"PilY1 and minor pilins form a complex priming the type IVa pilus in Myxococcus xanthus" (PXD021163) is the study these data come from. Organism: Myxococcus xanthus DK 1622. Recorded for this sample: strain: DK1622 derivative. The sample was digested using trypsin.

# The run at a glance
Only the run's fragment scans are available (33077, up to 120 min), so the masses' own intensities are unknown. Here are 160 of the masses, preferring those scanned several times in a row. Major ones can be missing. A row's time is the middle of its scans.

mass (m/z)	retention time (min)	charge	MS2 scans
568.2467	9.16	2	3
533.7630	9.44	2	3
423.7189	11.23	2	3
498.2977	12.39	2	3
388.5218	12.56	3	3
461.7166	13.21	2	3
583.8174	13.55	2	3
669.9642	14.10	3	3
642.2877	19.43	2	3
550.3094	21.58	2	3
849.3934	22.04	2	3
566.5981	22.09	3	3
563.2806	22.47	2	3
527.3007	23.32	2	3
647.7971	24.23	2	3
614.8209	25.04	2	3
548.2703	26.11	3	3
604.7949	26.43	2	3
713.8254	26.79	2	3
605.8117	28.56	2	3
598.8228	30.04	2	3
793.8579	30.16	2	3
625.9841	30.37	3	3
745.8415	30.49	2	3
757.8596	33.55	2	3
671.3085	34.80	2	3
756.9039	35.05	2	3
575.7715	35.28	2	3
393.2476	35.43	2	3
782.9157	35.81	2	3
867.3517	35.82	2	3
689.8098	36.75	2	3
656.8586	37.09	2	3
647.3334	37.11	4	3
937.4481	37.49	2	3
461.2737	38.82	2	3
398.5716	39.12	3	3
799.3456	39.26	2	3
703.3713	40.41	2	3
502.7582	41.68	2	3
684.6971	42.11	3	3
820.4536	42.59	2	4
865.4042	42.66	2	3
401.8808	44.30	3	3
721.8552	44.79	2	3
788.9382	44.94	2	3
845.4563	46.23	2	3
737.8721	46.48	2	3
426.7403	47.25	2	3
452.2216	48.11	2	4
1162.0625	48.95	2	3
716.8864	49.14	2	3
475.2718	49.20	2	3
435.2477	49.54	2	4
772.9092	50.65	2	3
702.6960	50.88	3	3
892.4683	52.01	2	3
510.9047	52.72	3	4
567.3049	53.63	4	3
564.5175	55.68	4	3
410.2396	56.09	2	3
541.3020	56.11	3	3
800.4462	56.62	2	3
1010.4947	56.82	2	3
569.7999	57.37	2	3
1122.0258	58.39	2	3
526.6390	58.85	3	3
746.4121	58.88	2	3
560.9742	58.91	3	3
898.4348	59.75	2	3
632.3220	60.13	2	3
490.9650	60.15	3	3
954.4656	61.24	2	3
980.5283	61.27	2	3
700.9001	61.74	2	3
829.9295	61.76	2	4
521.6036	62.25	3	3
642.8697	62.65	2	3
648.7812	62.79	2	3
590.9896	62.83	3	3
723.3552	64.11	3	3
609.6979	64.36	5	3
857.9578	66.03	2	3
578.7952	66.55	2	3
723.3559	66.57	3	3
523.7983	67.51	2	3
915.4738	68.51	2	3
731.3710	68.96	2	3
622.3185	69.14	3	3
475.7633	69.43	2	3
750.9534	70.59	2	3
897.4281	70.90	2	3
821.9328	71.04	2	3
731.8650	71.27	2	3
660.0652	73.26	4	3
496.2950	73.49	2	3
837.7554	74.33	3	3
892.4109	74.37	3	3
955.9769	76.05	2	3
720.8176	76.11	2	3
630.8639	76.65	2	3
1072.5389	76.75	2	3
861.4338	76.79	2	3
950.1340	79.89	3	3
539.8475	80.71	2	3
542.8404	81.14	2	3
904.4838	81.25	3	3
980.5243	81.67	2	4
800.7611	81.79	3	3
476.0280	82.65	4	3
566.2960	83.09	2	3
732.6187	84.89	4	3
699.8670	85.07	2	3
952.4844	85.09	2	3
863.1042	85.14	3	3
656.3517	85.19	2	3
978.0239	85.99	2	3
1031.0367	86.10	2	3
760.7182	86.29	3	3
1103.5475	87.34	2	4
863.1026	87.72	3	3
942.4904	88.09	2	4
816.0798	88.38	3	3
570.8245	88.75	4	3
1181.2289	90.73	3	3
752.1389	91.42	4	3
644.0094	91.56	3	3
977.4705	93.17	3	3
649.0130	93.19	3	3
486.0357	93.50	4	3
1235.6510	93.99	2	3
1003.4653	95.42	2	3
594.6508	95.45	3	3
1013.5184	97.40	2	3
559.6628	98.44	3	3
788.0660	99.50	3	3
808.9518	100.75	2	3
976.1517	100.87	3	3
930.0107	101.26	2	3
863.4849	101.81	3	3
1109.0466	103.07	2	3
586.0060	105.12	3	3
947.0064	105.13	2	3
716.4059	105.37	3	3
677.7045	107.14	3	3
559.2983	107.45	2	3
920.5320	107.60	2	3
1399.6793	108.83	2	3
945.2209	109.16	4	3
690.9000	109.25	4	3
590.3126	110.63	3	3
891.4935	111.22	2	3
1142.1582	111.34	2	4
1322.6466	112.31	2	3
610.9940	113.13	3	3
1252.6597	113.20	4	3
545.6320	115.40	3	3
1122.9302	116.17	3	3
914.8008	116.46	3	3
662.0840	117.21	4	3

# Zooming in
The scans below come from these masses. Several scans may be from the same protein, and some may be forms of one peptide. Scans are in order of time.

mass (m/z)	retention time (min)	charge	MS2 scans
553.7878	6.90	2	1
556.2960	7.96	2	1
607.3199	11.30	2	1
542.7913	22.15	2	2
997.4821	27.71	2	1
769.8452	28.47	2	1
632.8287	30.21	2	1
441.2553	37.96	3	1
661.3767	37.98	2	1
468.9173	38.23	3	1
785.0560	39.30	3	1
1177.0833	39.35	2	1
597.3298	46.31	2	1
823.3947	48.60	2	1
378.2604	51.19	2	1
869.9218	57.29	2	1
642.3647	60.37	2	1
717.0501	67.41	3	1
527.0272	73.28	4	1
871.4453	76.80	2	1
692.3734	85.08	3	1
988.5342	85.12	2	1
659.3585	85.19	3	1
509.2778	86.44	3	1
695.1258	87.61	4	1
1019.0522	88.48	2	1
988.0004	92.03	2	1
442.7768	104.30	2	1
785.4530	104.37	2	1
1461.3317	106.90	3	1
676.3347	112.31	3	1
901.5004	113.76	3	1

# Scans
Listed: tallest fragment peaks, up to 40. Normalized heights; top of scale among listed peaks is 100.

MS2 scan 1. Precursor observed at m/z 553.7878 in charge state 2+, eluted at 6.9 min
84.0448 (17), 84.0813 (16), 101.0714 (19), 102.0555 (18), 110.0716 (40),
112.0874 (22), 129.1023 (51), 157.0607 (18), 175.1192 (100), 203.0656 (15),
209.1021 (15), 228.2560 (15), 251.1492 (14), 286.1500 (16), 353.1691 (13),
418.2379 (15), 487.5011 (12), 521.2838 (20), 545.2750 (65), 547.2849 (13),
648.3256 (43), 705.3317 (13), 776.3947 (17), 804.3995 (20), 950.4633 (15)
Peaks accounted for: 175.1192 = y1; 950.4633 = y8; 705.3317 = b6; 353.1691 = b6(2+); 804.3995 = b7; 286.1500 = y2-NH3; 545.2750 = precursor-NH3(2+); 84.0448 = imm(E-H2O); 101.0714 = imm(Q); 102.0555 = imm(E); 112.0874 = imm(R-NH3)
Putative IDs:
  RAYEQGVQR (confidence 80%)

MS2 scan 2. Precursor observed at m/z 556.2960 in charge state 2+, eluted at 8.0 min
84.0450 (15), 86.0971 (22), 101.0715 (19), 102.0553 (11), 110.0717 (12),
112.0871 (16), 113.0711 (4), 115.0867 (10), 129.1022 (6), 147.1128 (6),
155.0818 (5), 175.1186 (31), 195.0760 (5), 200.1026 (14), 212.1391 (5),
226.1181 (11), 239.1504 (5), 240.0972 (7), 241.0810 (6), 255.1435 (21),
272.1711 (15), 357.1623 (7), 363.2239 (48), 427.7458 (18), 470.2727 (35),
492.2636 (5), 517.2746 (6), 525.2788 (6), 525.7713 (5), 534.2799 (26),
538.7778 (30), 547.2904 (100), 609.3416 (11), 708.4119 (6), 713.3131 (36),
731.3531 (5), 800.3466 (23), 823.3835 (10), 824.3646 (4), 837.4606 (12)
Peaks accounted for: 175.1186 = y1; 272.1711 = y2; 470.2727 = y4; 363.2239 = y6(2+); 427.7458 = y7(2+); 492.2636 = y8(2+); 255.1435 = y2-NH3; 609.3416 = y5-NH3; 708.4119 = y6-NH3; 837.4606 = y7-NH3; 240.0972 = b2-H2O; 241.0810 = b2-NH3; 101.0715 = a1; 547.2904 = precursor-H2O(2+); 84.0450 = imm(E-H2O); 102.0553 = imm(E); 112.0871 = imm(R-NH3)
Putative IDs:
  QEEVRPTPR (confidence 99%)

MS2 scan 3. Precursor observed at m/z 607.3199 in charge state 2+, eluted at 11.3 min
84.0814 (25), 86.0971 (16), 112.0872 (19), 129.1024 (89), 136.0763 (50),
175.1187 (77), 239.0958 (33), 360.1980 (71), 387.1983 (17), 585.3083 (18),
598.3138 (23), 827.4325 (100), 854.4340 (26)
Peaks accounted for: 175.1187 = y1; 360.1980 = y3; 827.4325 = y8; 387.1983 = b3; 854.4340 = b8; 598.3138 = precursor-H2O(2+); 86.0971 = imm(L/I); 112.0872 = imm(R-NH3)
Putative IDs:
  TERPAAIDNAR (confidence 90%)

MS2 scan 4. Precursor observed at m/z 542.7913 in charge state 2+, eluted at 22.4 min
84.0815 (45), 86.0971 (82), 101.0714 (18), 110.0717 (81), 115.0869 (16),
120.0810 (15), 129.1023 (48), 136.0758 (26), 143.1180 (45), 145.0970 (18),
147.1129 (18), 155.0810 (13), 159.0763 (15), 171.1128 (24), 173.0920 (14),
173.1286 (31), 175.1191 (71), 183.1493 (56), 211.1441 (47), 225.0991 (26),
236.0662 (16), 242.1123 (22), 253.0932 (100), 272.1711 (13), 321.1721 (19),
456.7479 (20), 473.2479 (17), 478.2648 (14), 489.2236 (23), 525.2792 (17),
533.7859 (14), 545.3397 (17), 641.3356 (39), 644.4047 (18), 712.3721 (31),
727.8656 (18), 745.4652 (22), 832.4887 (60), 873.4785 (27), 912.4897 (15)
Peaks accounted for: 175.1191 = y1; 545.3397 = y5; 644.4047 = y6; 832.4887 = y8; 253.0932 = b2; 225.0991 = a2; 533.7859 = precursor-H2O(2+); 86.0971 = imm(L/I); 110.0717 = imm(H)
Putative IDs:
  DHSTVISAVR (confidence 95%)

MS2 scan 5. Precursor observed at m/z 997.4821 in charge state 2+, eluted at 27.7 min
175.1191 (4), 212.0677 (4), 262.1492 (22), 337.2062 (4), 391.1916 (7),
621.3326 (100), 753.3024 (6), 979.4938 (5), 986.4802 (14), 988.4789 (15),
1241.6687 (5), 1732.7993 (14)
Peaks accounted for: 175.1191 = y1; 262.1492 = y2; 391.1916 = y3; 986.4802 = y8; 1241.6687 = y10; 621.3326 = y10(2+); 753.3024 = b8; 1732.7993 = b16; 988.4789 = precursor-H2O(2+)
Putative IDs:
  YAASSSADVRPQLQEESR (confidence 90%)

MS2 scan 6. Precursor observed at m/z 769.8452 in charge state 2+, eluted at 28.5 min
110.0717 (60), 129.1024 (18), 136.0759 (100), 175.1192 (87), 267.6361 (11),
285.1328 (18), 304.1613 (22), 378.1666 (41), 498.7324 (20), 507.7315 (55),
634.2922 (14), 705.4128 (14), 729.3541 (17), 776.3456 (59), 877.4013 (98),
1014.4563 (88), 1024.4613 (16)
Peaks accounted for: 175.1192 = y1; 304.1613 = y2; 776.3456 = y7; 877.4013 = y8; 1014.4563 = y9; 507.7315 = y9(2+); 378.1666 = b3; 498.7324 = y9-H2O(2+); 285.1328 = FH internal; 110.0717 = imm(H); 136.0759 = imm(Y)
Putative IDs:
  VDYFHTGNATEER (confidence 99%)

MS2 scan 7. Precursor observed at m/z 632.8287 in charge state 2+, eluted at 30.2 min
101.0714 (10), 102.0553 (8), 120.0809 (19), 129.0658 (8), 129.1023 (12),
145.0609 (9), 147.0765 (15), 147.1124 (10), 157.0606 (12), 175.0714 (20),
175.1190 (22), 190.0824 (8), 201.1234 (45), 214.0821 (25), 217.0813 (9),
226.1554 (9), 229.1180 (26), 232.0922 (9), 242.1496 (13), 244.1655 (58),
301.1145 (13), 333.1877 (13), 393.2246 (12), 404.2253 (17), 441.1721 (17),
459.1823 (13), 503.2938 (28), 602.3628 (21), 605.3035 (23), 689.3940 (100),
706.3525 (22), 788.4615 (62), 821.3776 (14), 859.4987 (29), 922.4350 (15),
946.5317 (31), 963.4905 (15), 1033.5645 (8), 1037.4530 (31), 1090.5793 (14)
Peaks accounted for: 175.1190 = y1; 333.1877 = y3; 404.2253 = y4; 503.2938 = y5; 602.3628 = y6; 689.3940 = y7; 788.4615 = y8; 859.4987 = y9; 946.5317 = y10; 1033.5645 = y11; 1090.5793 = y12; 175.0714 = b2; 232.0922 = b3; 157.0606 = b2-H2O; 214.0821 = b3-H2O; 301.1145 = b4-H2O; 459.1823 = b6-H2O; 147.0765 = a2; 145.0609 = SG internal
Putative IDs:
  SSGSSAVSVVASAR (confidence 99%)
Further peaks fit a co-eluting peptide: VEDTDTPDAFR (2+), giving 229.1180 = b2; 393.2246 = y3; 605.3035 = y5; 706.3525 = y6; 821.3776 = y7; 1037.4530 = y9

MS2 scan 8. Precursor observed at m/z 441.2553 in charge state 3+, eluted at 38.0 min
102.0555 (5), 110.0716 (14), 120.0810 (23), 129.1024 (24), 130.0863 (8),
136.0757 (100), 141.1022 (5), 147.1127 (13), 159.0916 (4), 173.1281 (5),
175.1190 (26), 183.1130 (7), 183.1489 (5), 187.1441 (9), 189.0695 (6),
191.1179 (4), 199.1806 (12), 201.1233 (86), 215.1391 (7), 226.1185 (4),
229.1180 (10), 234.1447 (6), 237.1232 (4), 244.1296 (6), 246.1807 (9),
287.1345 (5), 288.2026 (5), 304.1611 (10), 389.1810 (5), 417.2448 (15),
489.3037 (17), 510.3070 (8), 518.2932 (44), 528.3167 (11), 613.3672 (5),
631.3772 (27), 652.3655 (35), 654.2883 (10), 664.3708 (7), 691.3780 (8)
Peaks accounted for: 175.1190 = y1; 304.1611 = y2; 417.2448 = y3; 518.2932 = y4; 631.3772 = y5; 528.3167 = b5; 691.3780 = b6; 287.1345 = y2-NH3; 613.3672 = y5-H2O; 141.1022 = b3-H2O(2+); 510.3070 = b5-H2O; 187.1441 = LT-CO internal; 215.1391 = LT internal; 102.0555 = imm(E); 136.0757 = imm(Y)
Putative IDs:
  KVAQTYLTLER (confidence 99%)

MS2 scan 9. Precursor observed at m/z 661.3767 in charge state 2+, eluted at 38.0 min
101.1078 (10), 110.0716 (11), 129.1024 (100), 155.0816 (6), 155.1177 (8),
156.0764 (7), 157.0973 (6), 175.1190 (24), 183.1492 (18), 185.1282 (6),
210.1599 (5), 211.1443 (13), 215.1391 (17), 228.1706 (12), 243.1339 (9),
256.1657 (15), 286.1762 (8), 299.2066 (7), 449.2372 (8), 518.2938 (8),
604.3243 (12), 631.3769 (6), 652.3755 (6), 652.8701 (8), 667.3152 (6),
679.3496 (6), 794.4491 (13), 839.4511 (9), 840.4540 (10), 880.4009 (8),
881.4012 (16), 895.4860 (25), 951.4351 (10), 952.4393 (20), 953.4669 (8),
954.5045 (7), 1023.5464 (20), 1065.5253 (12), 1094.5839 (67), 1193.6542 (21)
The same neutral mass as scan 8, in a different charge state and at about the same time. The peaks in common include scan 8's y1, y4 and y5.
Peaks accounted for: 175.1190 = y1; 518.2938 = y4; 631.3769 = y5; 895.4860 = y7; 1023.5464 = y8; 1094.5839 = y9; 1193.6542 = y10; 228.1706 = b2; 299.2066 = b3; 210.1599 = b2-H2O; 211.1443 = b2-NH3; 101.1078 = a1; 652.3755 = precursor-H2O(2+); 652.8701 = precursor-NH3(2+); 215.1391 = LT internal; 243.1339 = LE internal
Putative IDs:
  KVAQTYLTLER (confidence 99%)

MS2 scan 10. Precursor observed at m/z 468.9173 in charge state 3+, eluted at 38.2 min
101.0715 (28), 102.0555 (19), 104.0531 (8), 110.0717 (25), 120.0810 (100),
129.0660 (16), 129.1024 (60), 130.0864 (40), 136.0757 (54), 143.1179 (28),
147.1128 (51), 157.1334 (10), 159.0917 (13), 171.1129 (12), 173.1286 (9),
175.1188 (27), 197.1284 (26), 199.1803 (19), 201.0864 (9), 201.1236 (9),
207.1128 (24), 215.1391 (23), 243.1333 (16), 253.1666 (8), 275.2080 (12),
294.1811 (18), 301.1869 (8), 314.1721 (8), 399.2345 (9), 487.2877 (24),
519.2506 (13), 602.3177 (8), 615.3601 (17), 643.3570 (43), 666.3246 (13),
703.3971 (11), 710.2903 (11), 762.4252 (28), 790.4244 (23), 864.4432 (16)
Peaks accounted for: 147.1128 = y1; 275.2080 = y2; 487.2877 = y4; 602.3177 = y5; 864.4432 = y7; 129.0660 = b2; 129.1024 = y1-H2O; 130.0864 = y1-NH3; 101.0715 = a2; 314.1721 = ALE internal; 102.0555 = imm(E); 136.0757 = imm(Y)
Putative IDs:
  GALEAVYVDPDKK (confidence 99%)

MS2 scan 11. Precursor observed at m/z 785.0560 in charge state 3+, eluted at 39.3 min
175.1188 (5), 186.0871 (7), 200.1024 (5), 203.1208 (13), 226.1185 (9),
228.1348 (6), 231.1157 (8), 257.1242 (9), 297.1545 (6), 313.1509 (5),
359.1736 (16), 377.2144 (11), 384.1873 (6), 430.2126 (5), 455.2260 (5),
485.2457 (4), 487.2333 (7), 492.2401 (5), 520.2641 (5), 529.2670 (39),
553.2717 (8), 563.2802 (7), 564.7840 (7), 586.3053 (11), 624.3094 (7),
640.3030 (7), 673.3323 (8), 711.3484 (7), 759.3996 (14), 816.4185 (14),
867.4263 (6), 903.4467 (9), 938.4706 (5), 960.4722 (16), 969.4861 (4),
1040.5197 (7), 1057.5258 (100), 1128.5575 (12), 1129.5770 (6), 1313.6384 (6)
Peaks accounted for: 175.1188 = y1; 377.2144 = y3; 492.2401 = y4; 563.2802 = y5; 759.3996 = y7; 816.4185 = y8; 903.4467 = y9; 960.4722 = y10; 1057.5258 = y11; 529.2670 = y11(2+); 1128.5575 = y12; 564.7840 = y12(2+); 1313.6384 = y14; 231.1157 = b2; 359.1736 = b3; 430.2126 = b4; 487.2333 = b5; 586.3053 = b6; 673.3323 = b7; 969.4861 = b10; 1040.5197 = b11; 520.2641 = y11-H2O(2+); 203.1208 = a2; 186.0871 = GQ internal; 200.1024 = QA internal; 226.1185 = PQ internal; 228.1348 = VQ internal; 257.1242 = QAG internal; 297.1545 = PQA internal; 313.1509 = SPQ internal; 384.1873 = SPQA internal; 553.2717 = PQAAGQ internal
Putative IDs:
  MVQAGVSPQAAGQAPGSGPVADTTR (confidence 99%)

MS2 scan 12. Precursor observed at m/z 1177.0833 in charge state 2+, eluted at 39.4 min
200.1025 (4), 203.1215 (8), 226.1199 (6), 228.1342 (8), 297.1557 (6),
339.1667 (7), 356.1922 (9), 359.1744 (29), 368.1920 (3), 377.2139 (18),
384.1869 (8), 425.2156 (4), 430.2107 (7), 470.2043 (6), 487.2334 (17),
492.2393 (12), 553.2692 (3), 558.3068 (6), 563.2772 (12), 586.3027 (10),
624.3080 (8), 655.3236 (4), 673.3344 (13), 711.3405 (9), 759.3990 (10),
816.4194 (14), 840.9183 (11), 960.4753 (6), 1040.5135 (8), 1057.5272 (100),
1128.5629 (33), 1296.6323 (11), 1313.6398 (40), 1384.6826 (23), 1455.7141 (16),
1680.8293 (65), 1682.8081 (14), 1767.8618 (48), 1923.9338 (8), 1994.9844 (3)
The same neutral mass as scan 11, at another charge and at about the same time. Shared peaks include that scan's y4, y5, y7, y8, y10, y11, y12 and y14.
Peaks accounted for: 377.2139 = y3; 492.2393 = y4; 563.2772 = y5; 759.3990 = y7; 816.4194 = y8; 960.4753 = y10; 1057.5272 = y11; 1128.5629 = y12; 1313.6398 = y14; 1384.6826 = y15; 1455.7141 = y16; 1680.8293 = y18; 840.9183 = y18(2+); 1767.8618 = y19; 1923.9338 = y21; 1994.9844 = y22; 359.1744 = b3; 430.2107 = b4; 487.2334 = b5; 586.3027 = b6; 673.3344 = b7; 1040.5135 = b11; 1296.6323 = b14; 470.2043 = b5-NH3; 655.3236 = b7-H2O; 203.1215 = a2; 558.3068 = a6; 200.1025 = QA internal; 226.1199 = PQ internal; 228.1342 = VQ internal; 297.1557 = PQA internal; 356.1922 = VQAG internal; 368.1920 = PQAA internal; 384.1869 = SPQA internal; 425.2156 = PQAAG internal; 553.2692 = PQAAGQ internal
Putative IDs:
  MVQAGVSPQAAGQAPGSGPVADTTR (confidence 99%)

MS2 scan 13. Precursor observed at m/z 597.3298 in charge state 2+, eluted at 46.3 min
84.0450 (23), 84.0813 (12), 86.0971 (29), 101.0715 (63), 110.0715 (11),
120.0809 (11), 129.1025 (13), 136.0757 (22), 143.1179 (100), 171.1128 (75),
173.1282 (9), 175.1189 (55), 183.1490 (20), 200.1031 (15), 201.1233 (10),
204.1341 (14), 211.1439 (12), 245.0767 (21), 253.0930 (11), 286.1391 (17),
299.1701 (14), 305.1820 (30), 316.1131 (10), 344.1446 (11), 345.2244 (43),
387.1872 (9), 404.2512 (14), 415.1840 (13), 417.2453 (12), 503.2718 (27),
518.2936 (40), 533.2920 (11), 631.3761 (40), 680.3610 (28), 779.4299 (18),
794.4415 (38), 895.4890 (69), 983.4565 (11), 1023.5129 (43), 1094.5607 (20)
Against scan 9, this peptide measures about 128.09 Da lighter. The peaks in common include scan 9's y1, y4, y5 and y7. Shifted by that mass: that scan's b3 to 171.1128 (b2 here).
Peaks accounted for: 175.1189 = y1; 417.2453 = y3; 518.2936 = y4; 631.3761 = y5; 794.4415 = y6; 895.4890 = y7; 171.1128 = b2; 299.1701 = b3; 503.2718 = y8-H2O(2+); 143.1179 = a2; 200.1031 = AQ internal; 84.0450 = imm(E-H2O); 86.0971 = imm(L/I); 101.0715 = imm(Q); 136.0757 = imm(Y)
Putative IDs:
  VAQTYLTLER (confidence 99%)
Further peaks fit a co-eluting peptide: VADEVFEVTGK (2+), giving 204.1341 = y2; 286.1391 = b3; 305.1820 = y3; 404.2512 = y4; 415.1840 = b4; 533.2920 = y5; 680.3610 = y6; 779.4299 = y7

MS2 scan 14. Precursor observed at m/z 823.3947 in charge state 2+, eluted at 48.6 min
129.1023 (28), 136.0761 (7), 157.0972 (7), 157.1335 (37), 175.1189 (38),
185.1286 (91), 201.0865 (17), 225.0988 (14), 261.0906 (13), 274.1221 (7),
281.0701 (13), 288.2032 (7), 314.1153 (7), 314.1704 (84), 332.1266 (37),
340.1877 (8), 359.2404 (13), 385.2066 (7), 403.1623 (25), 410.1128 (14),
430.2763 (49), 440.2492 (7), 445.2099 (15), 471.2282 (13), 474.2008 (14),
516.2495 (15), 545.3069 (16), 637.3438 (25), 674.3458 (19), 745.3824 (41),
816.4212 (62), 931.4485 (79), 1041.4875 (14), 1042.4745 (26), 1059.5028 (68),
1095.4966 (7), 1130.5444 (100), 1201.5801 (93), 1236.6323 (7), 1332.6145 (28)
Peaks accounted for: 175.1189 = y1; 288.2032 = y2; 359.2404 = y3; 430.2763 = y4; 545.3069 = y5; 674.3458 = y6; 745.3824 = y7; 816.4212 = y8; 931.4485 = y9; 1059.5028 = y10; 1130.5444 = y11; 1201.5801 = y12; 1332.6145 = y13; 185.1286 = b2; 314.1704 = b3; 445.2099 = b4; 516.2495 = b5; 1041.4875 = y10-H2O; 1042.4745 = y10-NH3; 157.1335 = a2; 201.0865 = AE internal; 261.0906 = EM internal; 274.1221 = MAA internal; 314.1153 = AEM-H2O internal; 332.1266 = AEM internal; 403.1623 = AEMA internal
Putative IDs:
  LAEMAAQDAAEDAALR (confidence 99%)

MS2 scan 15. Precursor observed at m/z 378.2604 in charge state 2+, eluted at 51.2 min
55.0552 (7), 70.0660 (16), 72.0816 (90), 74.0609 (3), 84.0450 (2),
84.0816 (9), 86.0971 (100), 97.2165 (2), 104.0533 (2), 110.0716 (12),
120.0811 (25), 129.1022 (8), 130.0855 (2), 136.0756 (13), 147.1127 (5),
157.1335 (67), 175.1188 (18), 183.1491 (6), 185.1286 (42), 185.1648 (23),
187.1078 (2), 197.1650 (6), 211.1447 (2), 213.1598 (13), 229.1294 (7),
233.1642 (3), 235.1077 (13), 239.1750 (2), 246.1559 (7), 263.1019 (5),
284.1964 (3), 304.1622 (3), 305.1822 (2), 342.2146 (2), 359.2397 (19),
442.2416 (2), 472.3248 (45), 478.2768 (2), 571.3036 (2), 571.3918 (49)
Peaks accounted for: 175.1188 = y1; 246.1559 = y2; 359.2397 = y3; 472.3248 = y4; 571.3918 = y5; 185.1286 = b2; 284.1964 = b3; 229.1294 = y2-NH3; 342.2146 = y3-NH3; 157.1335 = a2; 185.1648 = LV-CO internal; 213.1598 = LV internal; 72.0816 = imm(V); 86.0971 = imm(L/I)
Putative IDs:
  ALVLLAR (confidence 98%)

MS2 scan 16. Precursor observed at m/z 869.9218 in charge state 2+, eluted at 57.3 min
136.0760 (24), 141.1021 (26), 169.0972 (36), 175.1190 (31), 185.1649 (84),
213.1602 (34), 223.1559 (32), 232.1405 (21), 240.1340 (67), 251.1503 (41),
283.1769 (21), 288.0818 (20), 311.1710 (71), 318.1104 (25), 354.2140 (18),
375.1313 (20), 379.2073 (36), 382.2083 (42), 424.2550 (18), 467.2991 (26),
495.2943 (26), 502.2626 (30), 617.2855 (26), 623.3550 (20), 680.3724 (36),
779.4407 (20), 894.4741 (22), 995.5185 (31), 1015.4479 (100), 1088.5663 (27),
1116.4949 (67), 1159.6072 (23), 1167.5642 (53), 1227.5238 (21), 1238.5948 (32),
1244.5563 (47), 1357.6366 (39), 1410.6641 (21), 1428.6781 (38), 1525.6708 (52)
Peaks accounted for: 175.1190 = y1; 502.2626 = y4; 617.2855 = y5; 1015.4479 = y8; 1116.4949 = y9; 1244.5563 = y10; 1357.6366 = y11; 1428.6781 = y12; 169.0972 = b2; 240.1340 = b3; 311.1710 = b4; 382.2083 = b5; 495.2943 = b6; 623.3550 = b7; 1227.5238 = y10-NH3; 1410.6641 = y12-H2O; 141.1021 = a2; 283.1769 = a4; 354.2140 = a5; 467.2991 = a6; 424.2550 = PAAAL internal
Putative IDs:
  APAAALQTPWDDEPTR (confidence 99%)

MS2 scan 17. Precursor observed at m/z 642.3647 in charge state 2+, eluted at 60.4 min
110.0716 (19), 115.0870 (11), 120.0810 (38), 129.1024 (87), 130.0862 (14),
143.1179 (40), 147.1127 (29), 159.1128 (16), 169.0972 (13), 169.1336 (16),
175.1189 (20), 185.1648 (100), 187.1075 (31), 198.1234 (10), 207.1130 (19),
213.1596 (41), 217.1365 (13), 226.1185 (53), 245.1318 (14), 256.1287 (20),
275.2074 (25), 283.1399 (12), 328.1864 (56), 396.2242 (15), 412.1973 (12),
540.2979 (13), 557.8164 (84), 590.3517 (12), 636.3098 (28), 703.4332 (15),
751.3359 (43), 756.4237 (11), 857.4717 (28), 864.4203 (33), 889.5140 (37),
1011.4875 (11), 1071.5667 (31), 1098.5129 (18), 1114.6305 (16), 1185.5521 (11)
Peaks accounted for: 147.1127 = y1; 756.4237 = y7; 857.4717 = y8; 1071.5667 = y10; 213.1596 = b2; 328.1864 = b3; 129.1024 = y1-H2O; 130.0862 = y1-NH3; 185.1648 = a2; 283.1399 = PAN internal; 396.2242 = PANI internal
Putative IDs:
  VLDVTDPANIVK (confidence 90%)

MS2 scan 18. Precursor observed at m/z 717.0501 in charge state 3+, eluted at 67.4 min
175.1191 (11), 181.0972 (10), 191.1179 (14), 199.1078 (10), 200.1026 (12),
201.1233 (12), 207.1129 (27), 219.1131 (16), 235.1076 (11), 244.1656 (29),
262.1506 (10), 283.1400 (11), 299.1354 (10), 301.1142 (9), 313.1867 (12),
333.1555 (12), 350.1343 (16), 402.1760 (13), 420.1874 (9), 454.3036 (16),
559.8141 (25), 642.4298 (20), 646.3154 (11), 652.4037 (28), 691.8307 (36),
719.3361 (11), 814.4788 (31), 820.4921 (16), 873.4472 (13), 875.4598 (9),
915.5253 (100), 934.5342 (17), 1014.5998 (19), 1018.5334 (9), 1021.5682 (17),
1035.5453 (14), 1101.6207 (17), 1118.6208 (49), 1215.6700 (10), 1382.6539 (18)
Peaks accounted for: 244.1656 = y2; 454.3036 = y4; 652.4037 = y6; 820.4921 = y8; 934.5342 = y10; 1021.5682 = y11; 1118.6208 = y12; 559.8141 = y12(2+); 235.1076 = b2; 350.1343 = b3; 719.3361 = b7; 207.1129 = a2; 283.1400 = GGPA internal; 299.1354 = PSGG internal; 313.1867 = QLA internal
Putative IDs:
  AYDAGQLAQLPSGGPAPTPLPK (confidence 90%)

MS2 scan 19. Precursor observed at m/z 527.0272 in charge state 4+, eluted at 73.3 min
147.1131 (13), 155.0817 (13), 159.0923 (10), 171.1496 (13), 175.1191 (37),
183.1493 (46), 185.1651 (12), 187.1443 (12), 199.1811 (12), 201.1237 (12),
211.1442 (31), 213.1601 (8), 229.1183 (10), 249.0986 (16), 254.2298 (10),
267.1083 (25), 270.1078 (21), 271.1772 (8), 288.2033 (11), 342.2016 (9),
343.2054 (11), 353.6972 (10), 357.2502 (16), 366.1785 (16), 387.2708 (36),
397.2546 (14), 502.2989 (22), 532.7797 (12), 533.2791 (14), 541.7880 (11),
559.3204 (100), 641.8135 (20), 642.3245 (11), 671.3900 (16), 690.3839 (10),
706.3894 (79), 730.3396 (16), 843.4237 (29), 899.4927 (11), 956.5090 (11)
Peaks accounted for: 175.1191 = y1; 288.2033 = y2; 387.2708 = y3; 502.2989 = y4; 559.3204 = y5; 706.3894 = y6; 353.6972 = y6(2+); 267.1083 = b2; 366.1785 = b3; 541.7880 = b10(2+); 271.1772 = y2-NH3; 249.0986 = b2-H2O; 532.7797 = b10-H2O(2+); 641.8135 = b12-H2O(2+); 183.1493 = PL-CO internal; 185.1651 = VI-CO internal; 211.1442 = PL internal; 213.1601 = VI internal; 533.2791 = b10-H2O(2+) M+1
Putative IDs:
  EHVKPLGYTGMSVFGDVIR (confidence 99%)

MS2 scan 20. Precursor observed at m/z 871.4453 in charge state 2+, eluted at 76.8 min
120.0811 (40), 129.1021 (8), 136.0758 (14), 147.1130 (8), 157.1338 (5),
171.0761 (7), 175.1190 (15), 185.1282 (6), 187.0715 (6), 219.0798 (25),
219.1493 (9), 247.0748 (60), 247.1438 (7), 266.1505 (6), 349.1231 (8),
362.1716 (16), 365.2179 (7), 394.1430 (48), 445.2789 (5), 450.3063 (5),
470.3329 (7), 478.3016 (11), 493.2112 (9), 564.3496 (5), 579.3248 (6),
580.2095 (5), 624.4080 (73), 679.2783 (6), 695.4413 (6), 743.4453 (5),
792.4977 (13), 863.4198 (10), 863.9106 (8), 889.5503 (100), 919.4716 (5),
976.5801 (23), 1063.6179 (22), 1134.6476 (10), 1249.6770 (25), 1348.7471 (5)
Peaks accounted for: 147.1130 = y1; 470.3329 = y4; 624.4080 = y6; 695.4413 = y7; 792.4977 = y8; 889.5503 = y9; 445.2789 = y9(2+); 976.5801 = y10; 1063.6179 = y11; 1134.6476 = y12; 1249.6770 = y13; 1348.7471 = y14; 247.0748 = b2; 394.1430 = b3; 493.2112 = b4; 679.2783 = b6; 129.1021 = y1-H2O; 219.0798 = a2; 187.0715 = DA internal; 219.1493 = FV-CO internal; 247.1438 = FV internal; 266.1505 = PPA internal; 362.1716 = FVD internal; 365.2179 = PGPL internal; 478.3016 = PGPLL internal; 120.0811 = imm(F)
Putative IDs:
  DMFVDASSPPAPGPLLK (confidence 99%)

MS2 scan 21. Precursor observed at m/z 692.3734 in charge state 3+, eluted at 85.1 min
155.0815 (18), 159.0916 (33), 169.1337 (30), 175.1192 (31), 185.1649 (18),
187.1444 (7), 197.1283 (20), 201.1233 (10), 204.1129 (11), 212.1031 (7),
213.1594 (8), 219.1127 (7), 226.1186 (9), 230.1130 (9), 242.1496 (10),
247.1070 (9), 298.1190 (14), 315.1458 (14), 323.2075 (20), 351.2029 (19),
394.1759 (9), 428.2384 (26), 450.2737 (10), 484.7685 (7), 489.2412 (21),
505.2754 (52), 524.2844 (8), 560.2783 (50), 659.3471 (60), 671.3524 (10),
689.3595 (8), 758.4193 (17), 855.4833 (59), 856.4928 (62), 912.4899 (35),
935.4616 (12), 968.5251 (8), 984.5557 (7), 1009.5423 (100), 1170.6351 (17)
Peaks accounted for: 175.1192 = y1; 489.2412 = y4; 560.2783 = y5; 659.3471 = y6; 758.4193 = y7; 428.2384 = y8(2+); 912.4899 = y9; 1009.5423 = y10; 505.2754 = y10(2+); 230.1130 = b3; 689.3595 = b7; 212.1031 = b3-H2O; 524.2844 = b6-H2O; 671.3524 = b7-H2O; 935.4616 = b9-H2O; 155.0815 = PG internal; 169.1337 = PV-CO internal; 197.1283 = PV internal; 219.1127 = AF internal; 242.1496 = QL internal; 351.2029 = PGPV internal; 450.2737 = PGPVV internal
Putative IDs:
  AGTQLAFYTLPGPVVAAQDR (confidence 90%)

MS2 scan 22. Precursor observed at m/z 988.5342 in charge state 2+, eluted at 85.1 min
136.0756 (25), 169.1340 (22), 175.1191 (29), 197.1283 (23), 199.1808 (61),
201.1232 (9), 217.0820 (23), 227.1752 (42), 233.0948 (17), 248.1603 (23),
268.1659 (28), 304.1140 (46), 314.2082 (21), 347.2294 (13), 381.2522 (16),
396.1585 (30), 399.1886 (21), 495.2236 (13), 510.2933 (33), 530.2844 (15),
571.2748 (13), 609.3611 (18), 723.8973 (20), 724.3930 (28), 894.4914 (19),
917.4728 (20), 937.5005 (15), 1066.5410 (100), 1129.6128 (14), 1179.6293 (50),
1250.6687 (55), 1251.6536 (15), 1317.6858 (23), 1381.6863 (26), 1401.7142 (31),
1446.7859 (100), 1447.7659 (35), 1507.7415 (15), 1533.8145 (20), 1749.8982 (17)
Peaks accounted for: 248.1603 = y2; 347.2294 = y3; 510.2933 = y4; 609.3611 = y5; 724.3930 = y6; 894.4914 = y8; 1066.5410 = y10; 1179.6293 = y11; 1250.6687 = y12; 1446.7859 = y14; 723.8973 = y14(2+); 1533.8145 = y15; 1749.8982 = y17; 227.1752 = b2; 314.2082 = b3; 530.2844 = b5; 199.1808 = a2; 169.1340 = PV-CO internal; 197.1283 = PV internal; 201.1232 = IS internal; 217.0820 = SE internal; 268.1659 = PVA internal; 304.1140 = SES internal; 381.2522 = PVAL internal; 136.0756 = imm(Y)
Putative IDs:
  LISESPVALGDAVDVYVTK (confidence 99%)

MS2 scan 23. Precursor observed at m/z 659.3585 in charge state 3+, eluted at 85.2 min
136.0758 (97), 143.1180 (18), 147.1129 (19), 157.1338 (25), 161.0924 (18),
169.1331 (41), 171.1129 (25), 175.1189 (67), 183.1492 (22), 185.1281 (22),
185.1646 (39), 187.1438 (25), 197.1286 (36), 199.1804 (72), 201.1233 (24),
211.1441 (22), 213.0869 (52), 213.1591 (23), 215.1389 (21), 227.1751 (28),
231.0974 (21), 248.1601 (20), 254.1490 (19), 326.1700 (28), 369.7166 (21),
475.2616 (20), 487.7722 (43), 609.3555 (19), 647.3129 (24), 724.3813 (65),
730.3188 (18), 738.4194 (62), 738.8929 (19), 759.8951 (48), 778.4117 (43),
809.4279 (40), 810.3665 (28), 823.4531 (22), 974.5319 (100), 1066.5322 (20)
Same neutral mass as scan 22, at another charge and at about the same time. Shared peaks include that scan's b2, y2, y5, y6 and y10.
Peaks accounted for: 147.1129 = y1; 248.1601 = y2; 609.3555 = y5; 724.3813 = y6; 823.4531 = y7; 1066.5322 = y10; 227.1751 = b2; 199.1804 = a2; 136.0758 = imm(Y)
Putative IDs:
  LISESPVALGDAVDVYVTK (confidence 90%)

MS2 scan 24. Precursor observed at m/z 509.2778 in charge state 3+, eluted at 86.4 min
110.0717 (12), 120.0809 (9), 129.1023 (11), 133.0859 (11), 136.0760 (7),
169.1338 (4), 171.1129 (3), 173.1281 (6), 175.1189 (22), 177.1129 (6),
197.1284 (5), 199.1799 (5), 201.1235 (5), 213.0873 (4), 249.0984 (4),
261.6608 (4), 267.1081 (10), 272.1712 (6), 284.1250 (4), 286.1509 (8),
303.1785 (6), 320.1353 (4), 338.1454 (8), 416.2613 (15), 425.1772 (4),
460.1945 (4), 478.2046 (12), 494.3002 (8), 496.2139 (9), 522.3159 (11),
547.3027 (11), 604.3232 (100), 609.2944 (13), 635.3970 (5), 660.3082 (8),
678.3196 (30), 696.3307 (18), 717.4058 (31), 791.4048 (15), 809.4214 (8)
Peaks accounted for: 175.1189 = y1; 303.1785 = y2; 416.2613 = y3; 547.3027 = y4; 604.3232 = y5; 717.4058 = y6; 267.1081 = b2; 338.1454 = b3; 425.1772 = b4; 496.2139 = b5; 609.2944 = b6; 696.3307 = b7; 809.4214 = b8; 286.1509 = y2-NH3; 249.0984 = b2-H2O; 320.1353 = b3-H2O; 478.2046 = b5-H2O; 678.3196 = b7-H2O; 791.4048 = b8-H2O; 171.1129 = LG internal; 173.1281 = LS-CO internal; 201.1235 = LS internal; 110.0717 = imm(H)
Putative IDs:
  EHASALSLLGMLQR (confidence 99%)

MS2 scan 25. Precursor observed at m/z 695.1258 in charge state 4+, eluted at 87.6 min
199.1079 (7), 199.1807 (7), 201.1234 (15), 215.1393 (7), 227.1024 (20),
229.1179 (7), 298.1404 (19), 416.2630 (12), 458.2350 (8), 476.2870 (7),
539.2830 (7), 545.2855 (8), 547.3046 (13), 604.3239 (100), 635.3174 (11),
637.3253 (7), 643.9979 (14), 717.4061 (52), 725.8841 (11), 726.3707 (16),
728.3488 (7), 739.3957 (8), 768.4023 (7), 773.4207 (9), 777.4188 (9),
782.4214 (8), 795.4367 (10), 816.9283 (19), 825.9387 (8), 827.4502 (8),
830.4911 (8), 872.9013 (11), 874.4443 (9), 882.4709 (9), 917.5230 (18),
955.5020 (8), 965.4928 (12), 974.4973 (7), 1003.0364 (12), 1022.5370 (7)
Against scan 24, the neutral mass is about 1251.66 Da heavier. Recurring here: that scan's y3, y4, y5 and y6.
Peaks accounted for: 416.2630 = y3; 547.3046 = y4; 604.3239 = y5; 717.4061 = y6; 830.4911 = y7; 917.5230 = y8; 1003.0364 = y18(2+); 827.4502 = y23(3+); 298.1404 = b3; 773.4207 = b8; 874.4443 = b17(2+); 974.4973 = b19(2+); 965.4928 = b19-H2O(2+); 1022.5370 = b20-NH3(2+); 199.1079 = PE-CO internal; 201.1234 = LS internal; 227.1024 = PE internal; 476.2870 = PPPAL internal
Putative IDs:
  APEPPPALPPEREHASALSLLGMLQR (confidence 90%)

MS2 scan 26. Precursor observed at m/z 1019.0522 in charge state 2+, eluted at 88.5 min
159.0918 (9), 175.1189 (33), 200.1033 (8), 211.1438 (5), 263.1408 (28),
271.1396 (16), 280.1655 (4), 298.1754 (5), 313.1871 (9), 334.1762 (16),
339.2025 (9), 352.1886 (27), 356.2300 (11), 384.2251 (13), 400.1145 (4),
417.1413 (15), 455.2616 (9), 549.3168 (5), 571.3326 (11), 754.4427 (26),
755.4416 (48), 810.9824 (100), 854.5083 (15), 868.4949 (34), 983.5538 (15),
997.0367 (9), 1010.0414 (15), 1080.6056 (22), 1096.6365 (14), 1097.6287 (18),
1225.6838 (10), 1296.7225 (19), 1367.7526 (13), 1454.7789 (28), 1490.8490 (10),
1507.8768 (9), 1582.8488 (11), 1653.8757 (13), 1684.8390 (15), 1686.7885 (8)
Peaks accounted for: 175.1189 = y1; 755.4416 = y6; 854.5083 = y7; 983.5538 = y8; 1096.6365 = y9; 1225.6838 = y10; 1296.7225 = y11; 1367.7526 = y12; 1454.7789 = y13; 1582.8488 = y14; 1653.8757 = y15; 200.1033 = b3; 271.1396 = b4; 384.2251 = b5; 455.2616 = b6; 356.2300 = a5; 1010.0414 = precursor-H2O(2+); 313.1871 = LAQ internal; 339.2025 = PQL internal
Putative IDs:
  AAGALAQSAAELEVPQLLER (confidence 99%)

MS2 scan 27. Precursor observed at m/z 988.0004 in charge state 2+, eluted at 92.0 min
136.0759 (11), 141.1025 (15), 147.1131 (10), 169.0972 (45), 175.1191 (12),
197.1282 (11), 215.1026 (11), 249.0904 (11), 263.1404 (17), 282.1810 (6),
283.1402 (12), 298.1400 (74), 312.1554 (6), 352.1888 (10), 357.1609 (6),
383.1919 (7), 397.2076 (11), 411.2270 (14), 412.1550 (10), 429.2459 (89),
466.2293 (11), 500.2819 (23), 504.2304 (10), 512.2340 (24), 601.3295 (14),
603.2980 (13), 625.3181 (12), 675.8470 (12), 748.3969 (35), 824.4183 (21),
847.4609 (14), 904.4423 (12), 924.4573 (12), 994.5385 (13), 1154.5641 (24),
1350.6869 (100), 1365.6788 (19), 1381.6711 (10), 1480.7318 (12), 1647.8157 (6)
Peaks accounted for: 147.1131 = y1; 429.2459 = y4; 500.2819 = y5; 601.3295 = y6; 748.3969 = y7; 847.4609 = y8; 994.5385 = y9; 1154.5641 = y10; 1350.6869 = y12; 675.8470 = y12(2+); 1647.8157 = y15; 824.4183 = y15(2+); 215.1026 = b2; 625.3181 = b6; 141.1025 = PA-CO internal; 169.0972 = PA internal; 197.1282 = PV internal; 282.1810 = LPA internal; 283.1402 = PGQ internal; 298.1400 = PAE internal; 357.1609 = PVC[Carbamidomethyl] internal; 397.2076 = DLPA internal; 504.2304 = PVC[Carbamidomethyl]F internal; 603.2980 = PVC[Carbamidomethyl]FV internal
Putative IDs:
  VDLPAEPVC[Carbamidomethyl]FVFTAPGQK (confidence 99%)

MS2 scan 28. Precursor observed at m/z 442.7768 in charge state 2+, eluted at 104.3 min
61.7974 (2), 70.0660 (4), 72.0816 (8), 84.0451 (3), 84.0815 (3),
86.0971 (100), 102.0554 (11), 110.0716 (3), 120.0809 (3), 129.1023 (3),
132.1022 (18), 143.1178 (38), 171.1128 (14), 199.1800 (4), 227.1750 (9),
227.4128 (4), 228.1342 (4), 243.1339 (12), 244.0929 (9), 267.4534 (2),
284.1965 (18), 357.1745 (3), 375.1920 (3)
Peaks accounted for: 132.1022 = y1; 375.1920 = y3; 171.1128 = b2; 284.1965 = b3; 243.1339 = y2-H2O; 357.1745 = y3-H2O; 143.1178 = a2; 199.1800 = LL-CO internal; 227.1750 = LL internal; 228.1342 = LN internal; 244.0929 = NE internal; 84.0451 = imm(E-H2O); 86.0971 = imm(L/I); 102.0554 = imm(E)
Putative IDs:
  GLLILNEL (confidence 90%)

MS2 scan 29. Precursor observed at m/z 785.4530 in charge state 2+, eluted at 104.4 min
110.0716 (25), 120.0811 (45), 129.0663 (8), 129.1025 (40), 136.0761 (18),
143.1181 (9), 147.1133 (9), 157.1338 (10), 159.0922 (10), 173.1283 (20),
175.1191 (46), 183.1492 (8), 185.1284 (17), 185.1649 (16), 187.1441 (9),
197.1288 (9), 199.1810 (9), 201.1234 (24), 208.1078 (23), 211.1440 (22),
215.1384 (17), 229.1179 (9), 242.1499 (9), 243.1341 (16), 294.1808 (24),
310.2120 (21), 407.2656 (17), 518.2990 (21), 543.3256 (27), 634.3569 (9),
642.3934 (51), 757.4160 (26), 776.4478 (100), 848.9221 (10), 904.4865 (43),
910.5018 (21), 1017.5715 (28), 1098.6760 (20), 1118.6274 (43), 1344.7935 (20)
Peaks accounted for: 175.1191 = y1; 543.3256 = y5; 642.3934 = y6; 757.4160 = y7; 904.4865 = y8; 1017.5715 = y9; 1118.6274 = y10; 1344.7935 = y12; 208.1078 = b2-H2O; 910.5018 = b8-H2O; 776.4478 = precursor-H2O(2+); 183.1492 = PL-CO internal; 187.1441 = LT-CO internal; 197.1288 = VP internal; 211.1440 = PL internal; 215.1384 = LT internal; 120.0811 = imm(F)
Putative IDs:
  QPLLTLFDVPGTLR (confidence 99%)

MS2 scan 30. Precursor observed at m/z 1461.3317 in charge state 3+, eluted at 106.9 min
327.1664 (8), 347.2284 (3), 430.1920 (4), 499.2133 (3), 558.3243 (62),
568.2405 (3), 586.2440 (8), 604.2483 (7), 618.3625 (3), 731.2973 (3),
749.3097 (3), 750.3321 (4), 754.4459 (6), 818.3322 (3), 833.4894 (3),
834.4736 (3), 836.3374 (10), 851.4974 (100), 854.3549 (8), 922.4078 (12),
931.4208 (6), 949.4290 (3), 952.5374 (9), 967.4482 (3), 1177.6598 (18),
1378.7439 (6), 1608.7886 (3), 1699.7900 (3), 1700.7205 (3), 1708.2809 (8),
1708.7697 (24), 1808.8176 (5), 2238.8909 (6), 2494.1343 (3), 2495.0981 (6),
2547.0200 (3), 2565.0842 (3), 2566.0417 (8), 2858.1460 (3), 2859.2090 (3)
Peaks accounted for: 347.2284 = y3; 558.3243 = y5; 754.4459 = y7; 851.4974 = y8; 952.5374 = y9; 1177.6598 = y11; 1378.7439 = y13; 1608.7886 = y15; 2494.1343 = y22; 1708.2809 = y29(2+); 430.1920 = b5; 604.2483 = b7; 854.3549 = b9; 967.4482 = b10; 833.4894 = y8-H2O; 834.4736 = y8-NH3; 499.2133 = b6-H2O; 586.2440 = b7-H2O; 749.3097 = b8-H2O; 836.3374 = b9-H2O; 949.4290 = b10-H2O; 327.1664 = PQT internal; 618.3625 = PPVPNL internal; 1708.7697 = y29(2+) M+1
Putative IDs:
  DVTGGSSYSIPTEYFFHPDTFYFDDDSNPQTPPVPNLSK (confidence 90%)

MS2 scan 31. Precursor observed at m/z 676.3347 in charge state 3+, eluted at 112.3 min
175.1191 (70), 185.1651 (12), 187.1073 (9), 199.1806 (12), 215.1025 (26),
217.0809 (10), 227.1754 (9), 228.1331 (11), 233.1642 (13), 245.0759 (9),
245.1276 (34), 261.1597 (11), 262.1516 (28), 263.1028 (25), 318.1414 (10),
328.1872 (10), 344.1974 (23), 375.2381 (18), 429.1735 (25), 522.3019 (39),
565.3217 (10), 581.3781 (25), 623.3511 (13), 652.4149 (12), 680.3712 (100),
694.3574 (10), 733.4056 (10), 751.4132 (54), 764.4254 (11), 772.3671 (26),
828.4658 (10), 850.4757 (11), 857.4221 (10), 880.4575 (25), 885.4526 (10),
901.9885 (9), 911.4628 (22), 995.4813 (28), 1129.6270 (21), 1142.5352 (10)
Peaks accounted for: 175.1191 = y1; 262.1516 = y2; 375.2381 = y3; 522.3019 = y4; 623.3511 = y5; 680.3712 = y6; 751.4132 = y7; 880.4575 = y8; 995.4813 = y9; 1142.5352 = y10; 429.1735 = b5; 772.3671 = b8; 885.4526 = b9; 245.1276 = y2-NH3; 733.4056 = y7-H2O; 217.0809 = DE-CO internal; 233.1642 = LF-CO internal; 245.0759 = DE internal; 261.1597 = LF internal; 263.1028 = FD internal; 344.1974 = PFV internal
Putative IDs:
  AGGDQPFVLFDEAGTFLSR (confidence 99%)

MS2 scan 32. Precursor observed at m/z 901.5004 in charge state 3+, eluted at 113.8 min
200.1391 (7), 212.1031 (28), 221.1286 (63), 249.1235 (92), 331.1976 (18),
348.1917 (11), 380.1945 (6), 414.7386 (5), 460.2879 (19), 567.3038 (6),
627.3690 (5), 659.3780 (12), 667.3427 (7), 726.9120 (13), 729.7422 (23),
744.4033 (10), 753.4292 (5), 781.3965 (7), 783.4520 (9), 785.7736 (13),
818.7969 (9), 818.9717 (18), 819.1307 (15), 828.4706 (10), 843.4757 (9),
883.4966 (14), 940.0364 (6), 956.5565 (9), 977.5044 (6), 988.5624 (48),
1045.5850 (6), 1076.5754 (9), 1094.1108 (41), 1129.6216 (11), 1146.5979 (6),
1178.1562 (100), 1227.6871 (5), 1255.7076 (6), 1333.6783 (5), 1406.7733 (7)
Peaks accounted for: 460.2879 = y4; 828.4706 = y7; 414.7386 = y7(2+); 726.9120 = y13(2+); 783.4520 = y14(2+); 818.9717 = y15(2+); 883.4966 = y16(2+); 940.0364 = y17(2+); 988.5624 = y18(2+); 1045.5850 = y19(2+); 1094.1108 = y20(2+); 1129.6216 = y21(2+); 1178.1562 = y22(2+); 785.7736 = y22(3+); 1227.6871 = y23(2+); 818.7969 = y23(3+); 249.1235 = b2; 348.1917 = b3; 221.1286 = a2; 212.1031 = PN internal; 380.1945 = PAPN internal; 819.1307 = y23(3+) M+1
Putative IDs:
  TFVPAPNPLEALSIPVLDRPDALTR (confidence 99%)

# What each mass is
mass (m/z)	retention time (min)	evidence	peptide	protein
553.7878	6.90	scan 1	RAYEQGVQR (uncertain)	Tetratricopeptide repeat protein (Q1D935), if the peptide is right
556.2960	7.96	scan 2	QEEVRPTPR	DUF2760 domain-containing protein (Q1D1K2)
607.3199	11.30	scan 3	TERPAAIDNAR	Type VI secretion-associated protein (Q1D307)
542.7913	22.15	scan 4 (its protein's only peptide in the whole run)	DHSTVISAVR	dnaA (rests on one peptide)
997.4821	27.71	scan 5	YAASSSADVRPQLQEESR	Tetratricopeptide repeat protein (Q1D935)
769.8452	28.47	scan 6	VDYFHTGNATEER	Peptidase M64 N-terminal domain-containing protein (Q1CWB2)
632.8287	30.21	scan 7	SSGSSAVSVVASAR	Lipoprotein (Q1D7R7)
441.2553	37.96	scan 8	KVAQTYLTLER	DUF2760 domain-containing protein (Q1D1K2)
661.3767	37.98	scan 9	KVAQTYLTLER	DUF2760 domain-containing protein (Q1D1K2)
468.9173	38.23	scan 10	GALEAVYVDPDKK	MJ0042 family finger-like domain protein (Q1D0G2)
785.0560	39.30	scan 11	MVQAGVSPQAAGQAPGSGPVADTTR	Tetratricopeptide repeat protein (Q1D935)
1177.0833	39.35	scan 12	MVQAGVSPQAAGQAPGSGPVADTTR	Tetratricopeptide repeat protein (Q1D935)
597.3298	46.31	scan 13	VAQTYLTLER	DUF2760 domain-containing protein (Q1D1K2)
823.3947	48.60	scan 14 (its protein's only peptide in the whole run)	LAEMAAQDAAEDAALR	Peptidase MA-like domain-containing protein (Q1D7Q9) (rests on one peptide)
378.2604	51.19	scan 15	ALVLLAR	Membrane protein (Q1D978)
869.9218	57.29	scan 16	APAAALQTPWDDEPTR	MJ0042 family finger-like domain protein (Q1D0G2)
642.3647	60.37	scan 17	VLDVTDPANIVK	Lipoprotein (Q1D1M8)
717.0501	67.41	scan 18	AYDAGQLAQLPSGGPAPTPLPK	DUF2760 domain-containing protein (Q1D1K2)
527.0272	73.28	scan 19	EHVKPLGYTGMSVFGDVIR	lspA
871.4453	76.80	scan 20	DMFVDASSPPAPGPLLK	Peptidase M64 N-terminal domain-containing protein (Q1CWB2)
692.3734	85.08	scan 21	AGTQLAFYTLPGPVVAAQDR	Lipoprotein (Q1D7R7)
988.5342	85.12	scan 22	LISESPVALGDAVDVYVTK	Lipoprotein (Q1D1M8)
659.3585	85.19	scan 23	LISESPVALGDAVDVYVTK	Lipoprotein (Q1D1M8)
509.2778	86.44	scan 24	EHASALSLLGMLQR	DUF2760 domain-containing protein (Q1D1K2)
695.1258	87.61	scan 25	APEPPPALPPEREHASALSLLGMLQR	DUF2760 domain-containing protein (Q1D1K2)
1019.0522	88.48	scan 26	AAGALAQSAAELEVPQLLER	Type VI secretion-associated protein (Q1D307)
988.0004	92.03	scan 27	VDLPAEPVC[Carbamidomethyl]FVFTAPGQK	Type VI secretion-associated protein (Q1D307)
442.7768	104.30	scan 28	GLLILNEL	Lipoprotein (Q1D1M8)
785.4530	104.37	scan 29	QPLLTLFDVPGTLR	Membrane protein (Q1D978)
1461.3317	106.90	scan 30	DVTGGSSYSIPTEYFFHPDTFYFDDDSNPQTPPVPNLSK	Lipoprotein (Q1D7R7)
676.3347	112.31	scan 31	AGGDQPFVLFDEAGTFLSR	Lipoprotein (Q1D7R7)
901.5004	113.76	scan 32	TFVPAPNPLEALSIPVLDRPDALTR	Lipoprotein (Q1D7R7)

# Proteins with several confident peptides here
- Scans 2, 8, 9, 13, 18, 24 and 25: 6 peptides of DUF2760 domain-containing protein (MXAN_5321, Q1D1K2). These scans cover residues 40-96 and 129-139 of its 208 residues.
- Scans 3, 26 and 27: 3 peptides of Type VI secretion-associated protein (MXAN_4805, Q1D307). These scans cover residues 49-66, 114-133 and 273-283 of its 310 residues.
- Scans 5, 11 and 12: 2 peptides of Tetratricopeptide repeat protein (MXAN_2619, Q1D935). These scans cover residues 313-337 and 434-451 of its 458 residues. Scan 1 may belong here too.
- Scans 6 and 20: 2 peptides of Peptidase M64 N-terminal domain-containing protein (MXAN_7198, Q1CWB2). These scans cover residues 54-66 and 171-187 of its 502 residues.
- Scans 7, 21, 30, 31 and 32: 5 peptides of Lipoprotein (MXAN_3103, Q1D7R7). These scans cover residues 71-95, 115-128, 537-594 and 638-657 of its 694 residues.
- Scans 10 and 16: 2 peptides of MJ0042 family finger-like domain protein (MXAN_5723, Q1D0G2). These scans cover residues 89-104 and 446-458 of its 577 residues.
- Scans 15 and 29: 2 peptides of Membrane protein (MXAN_2576, Q1D978). These scans cover residues 234-247 and 441-447 of its 488 residues.
- Scans 17, 22, 23 and 28: 3 peptides of Lipoprotein (MXAN_5293, Q1D1M8). These scans cover residues 236-254, 458-469 and 554-561 of its 561 residues.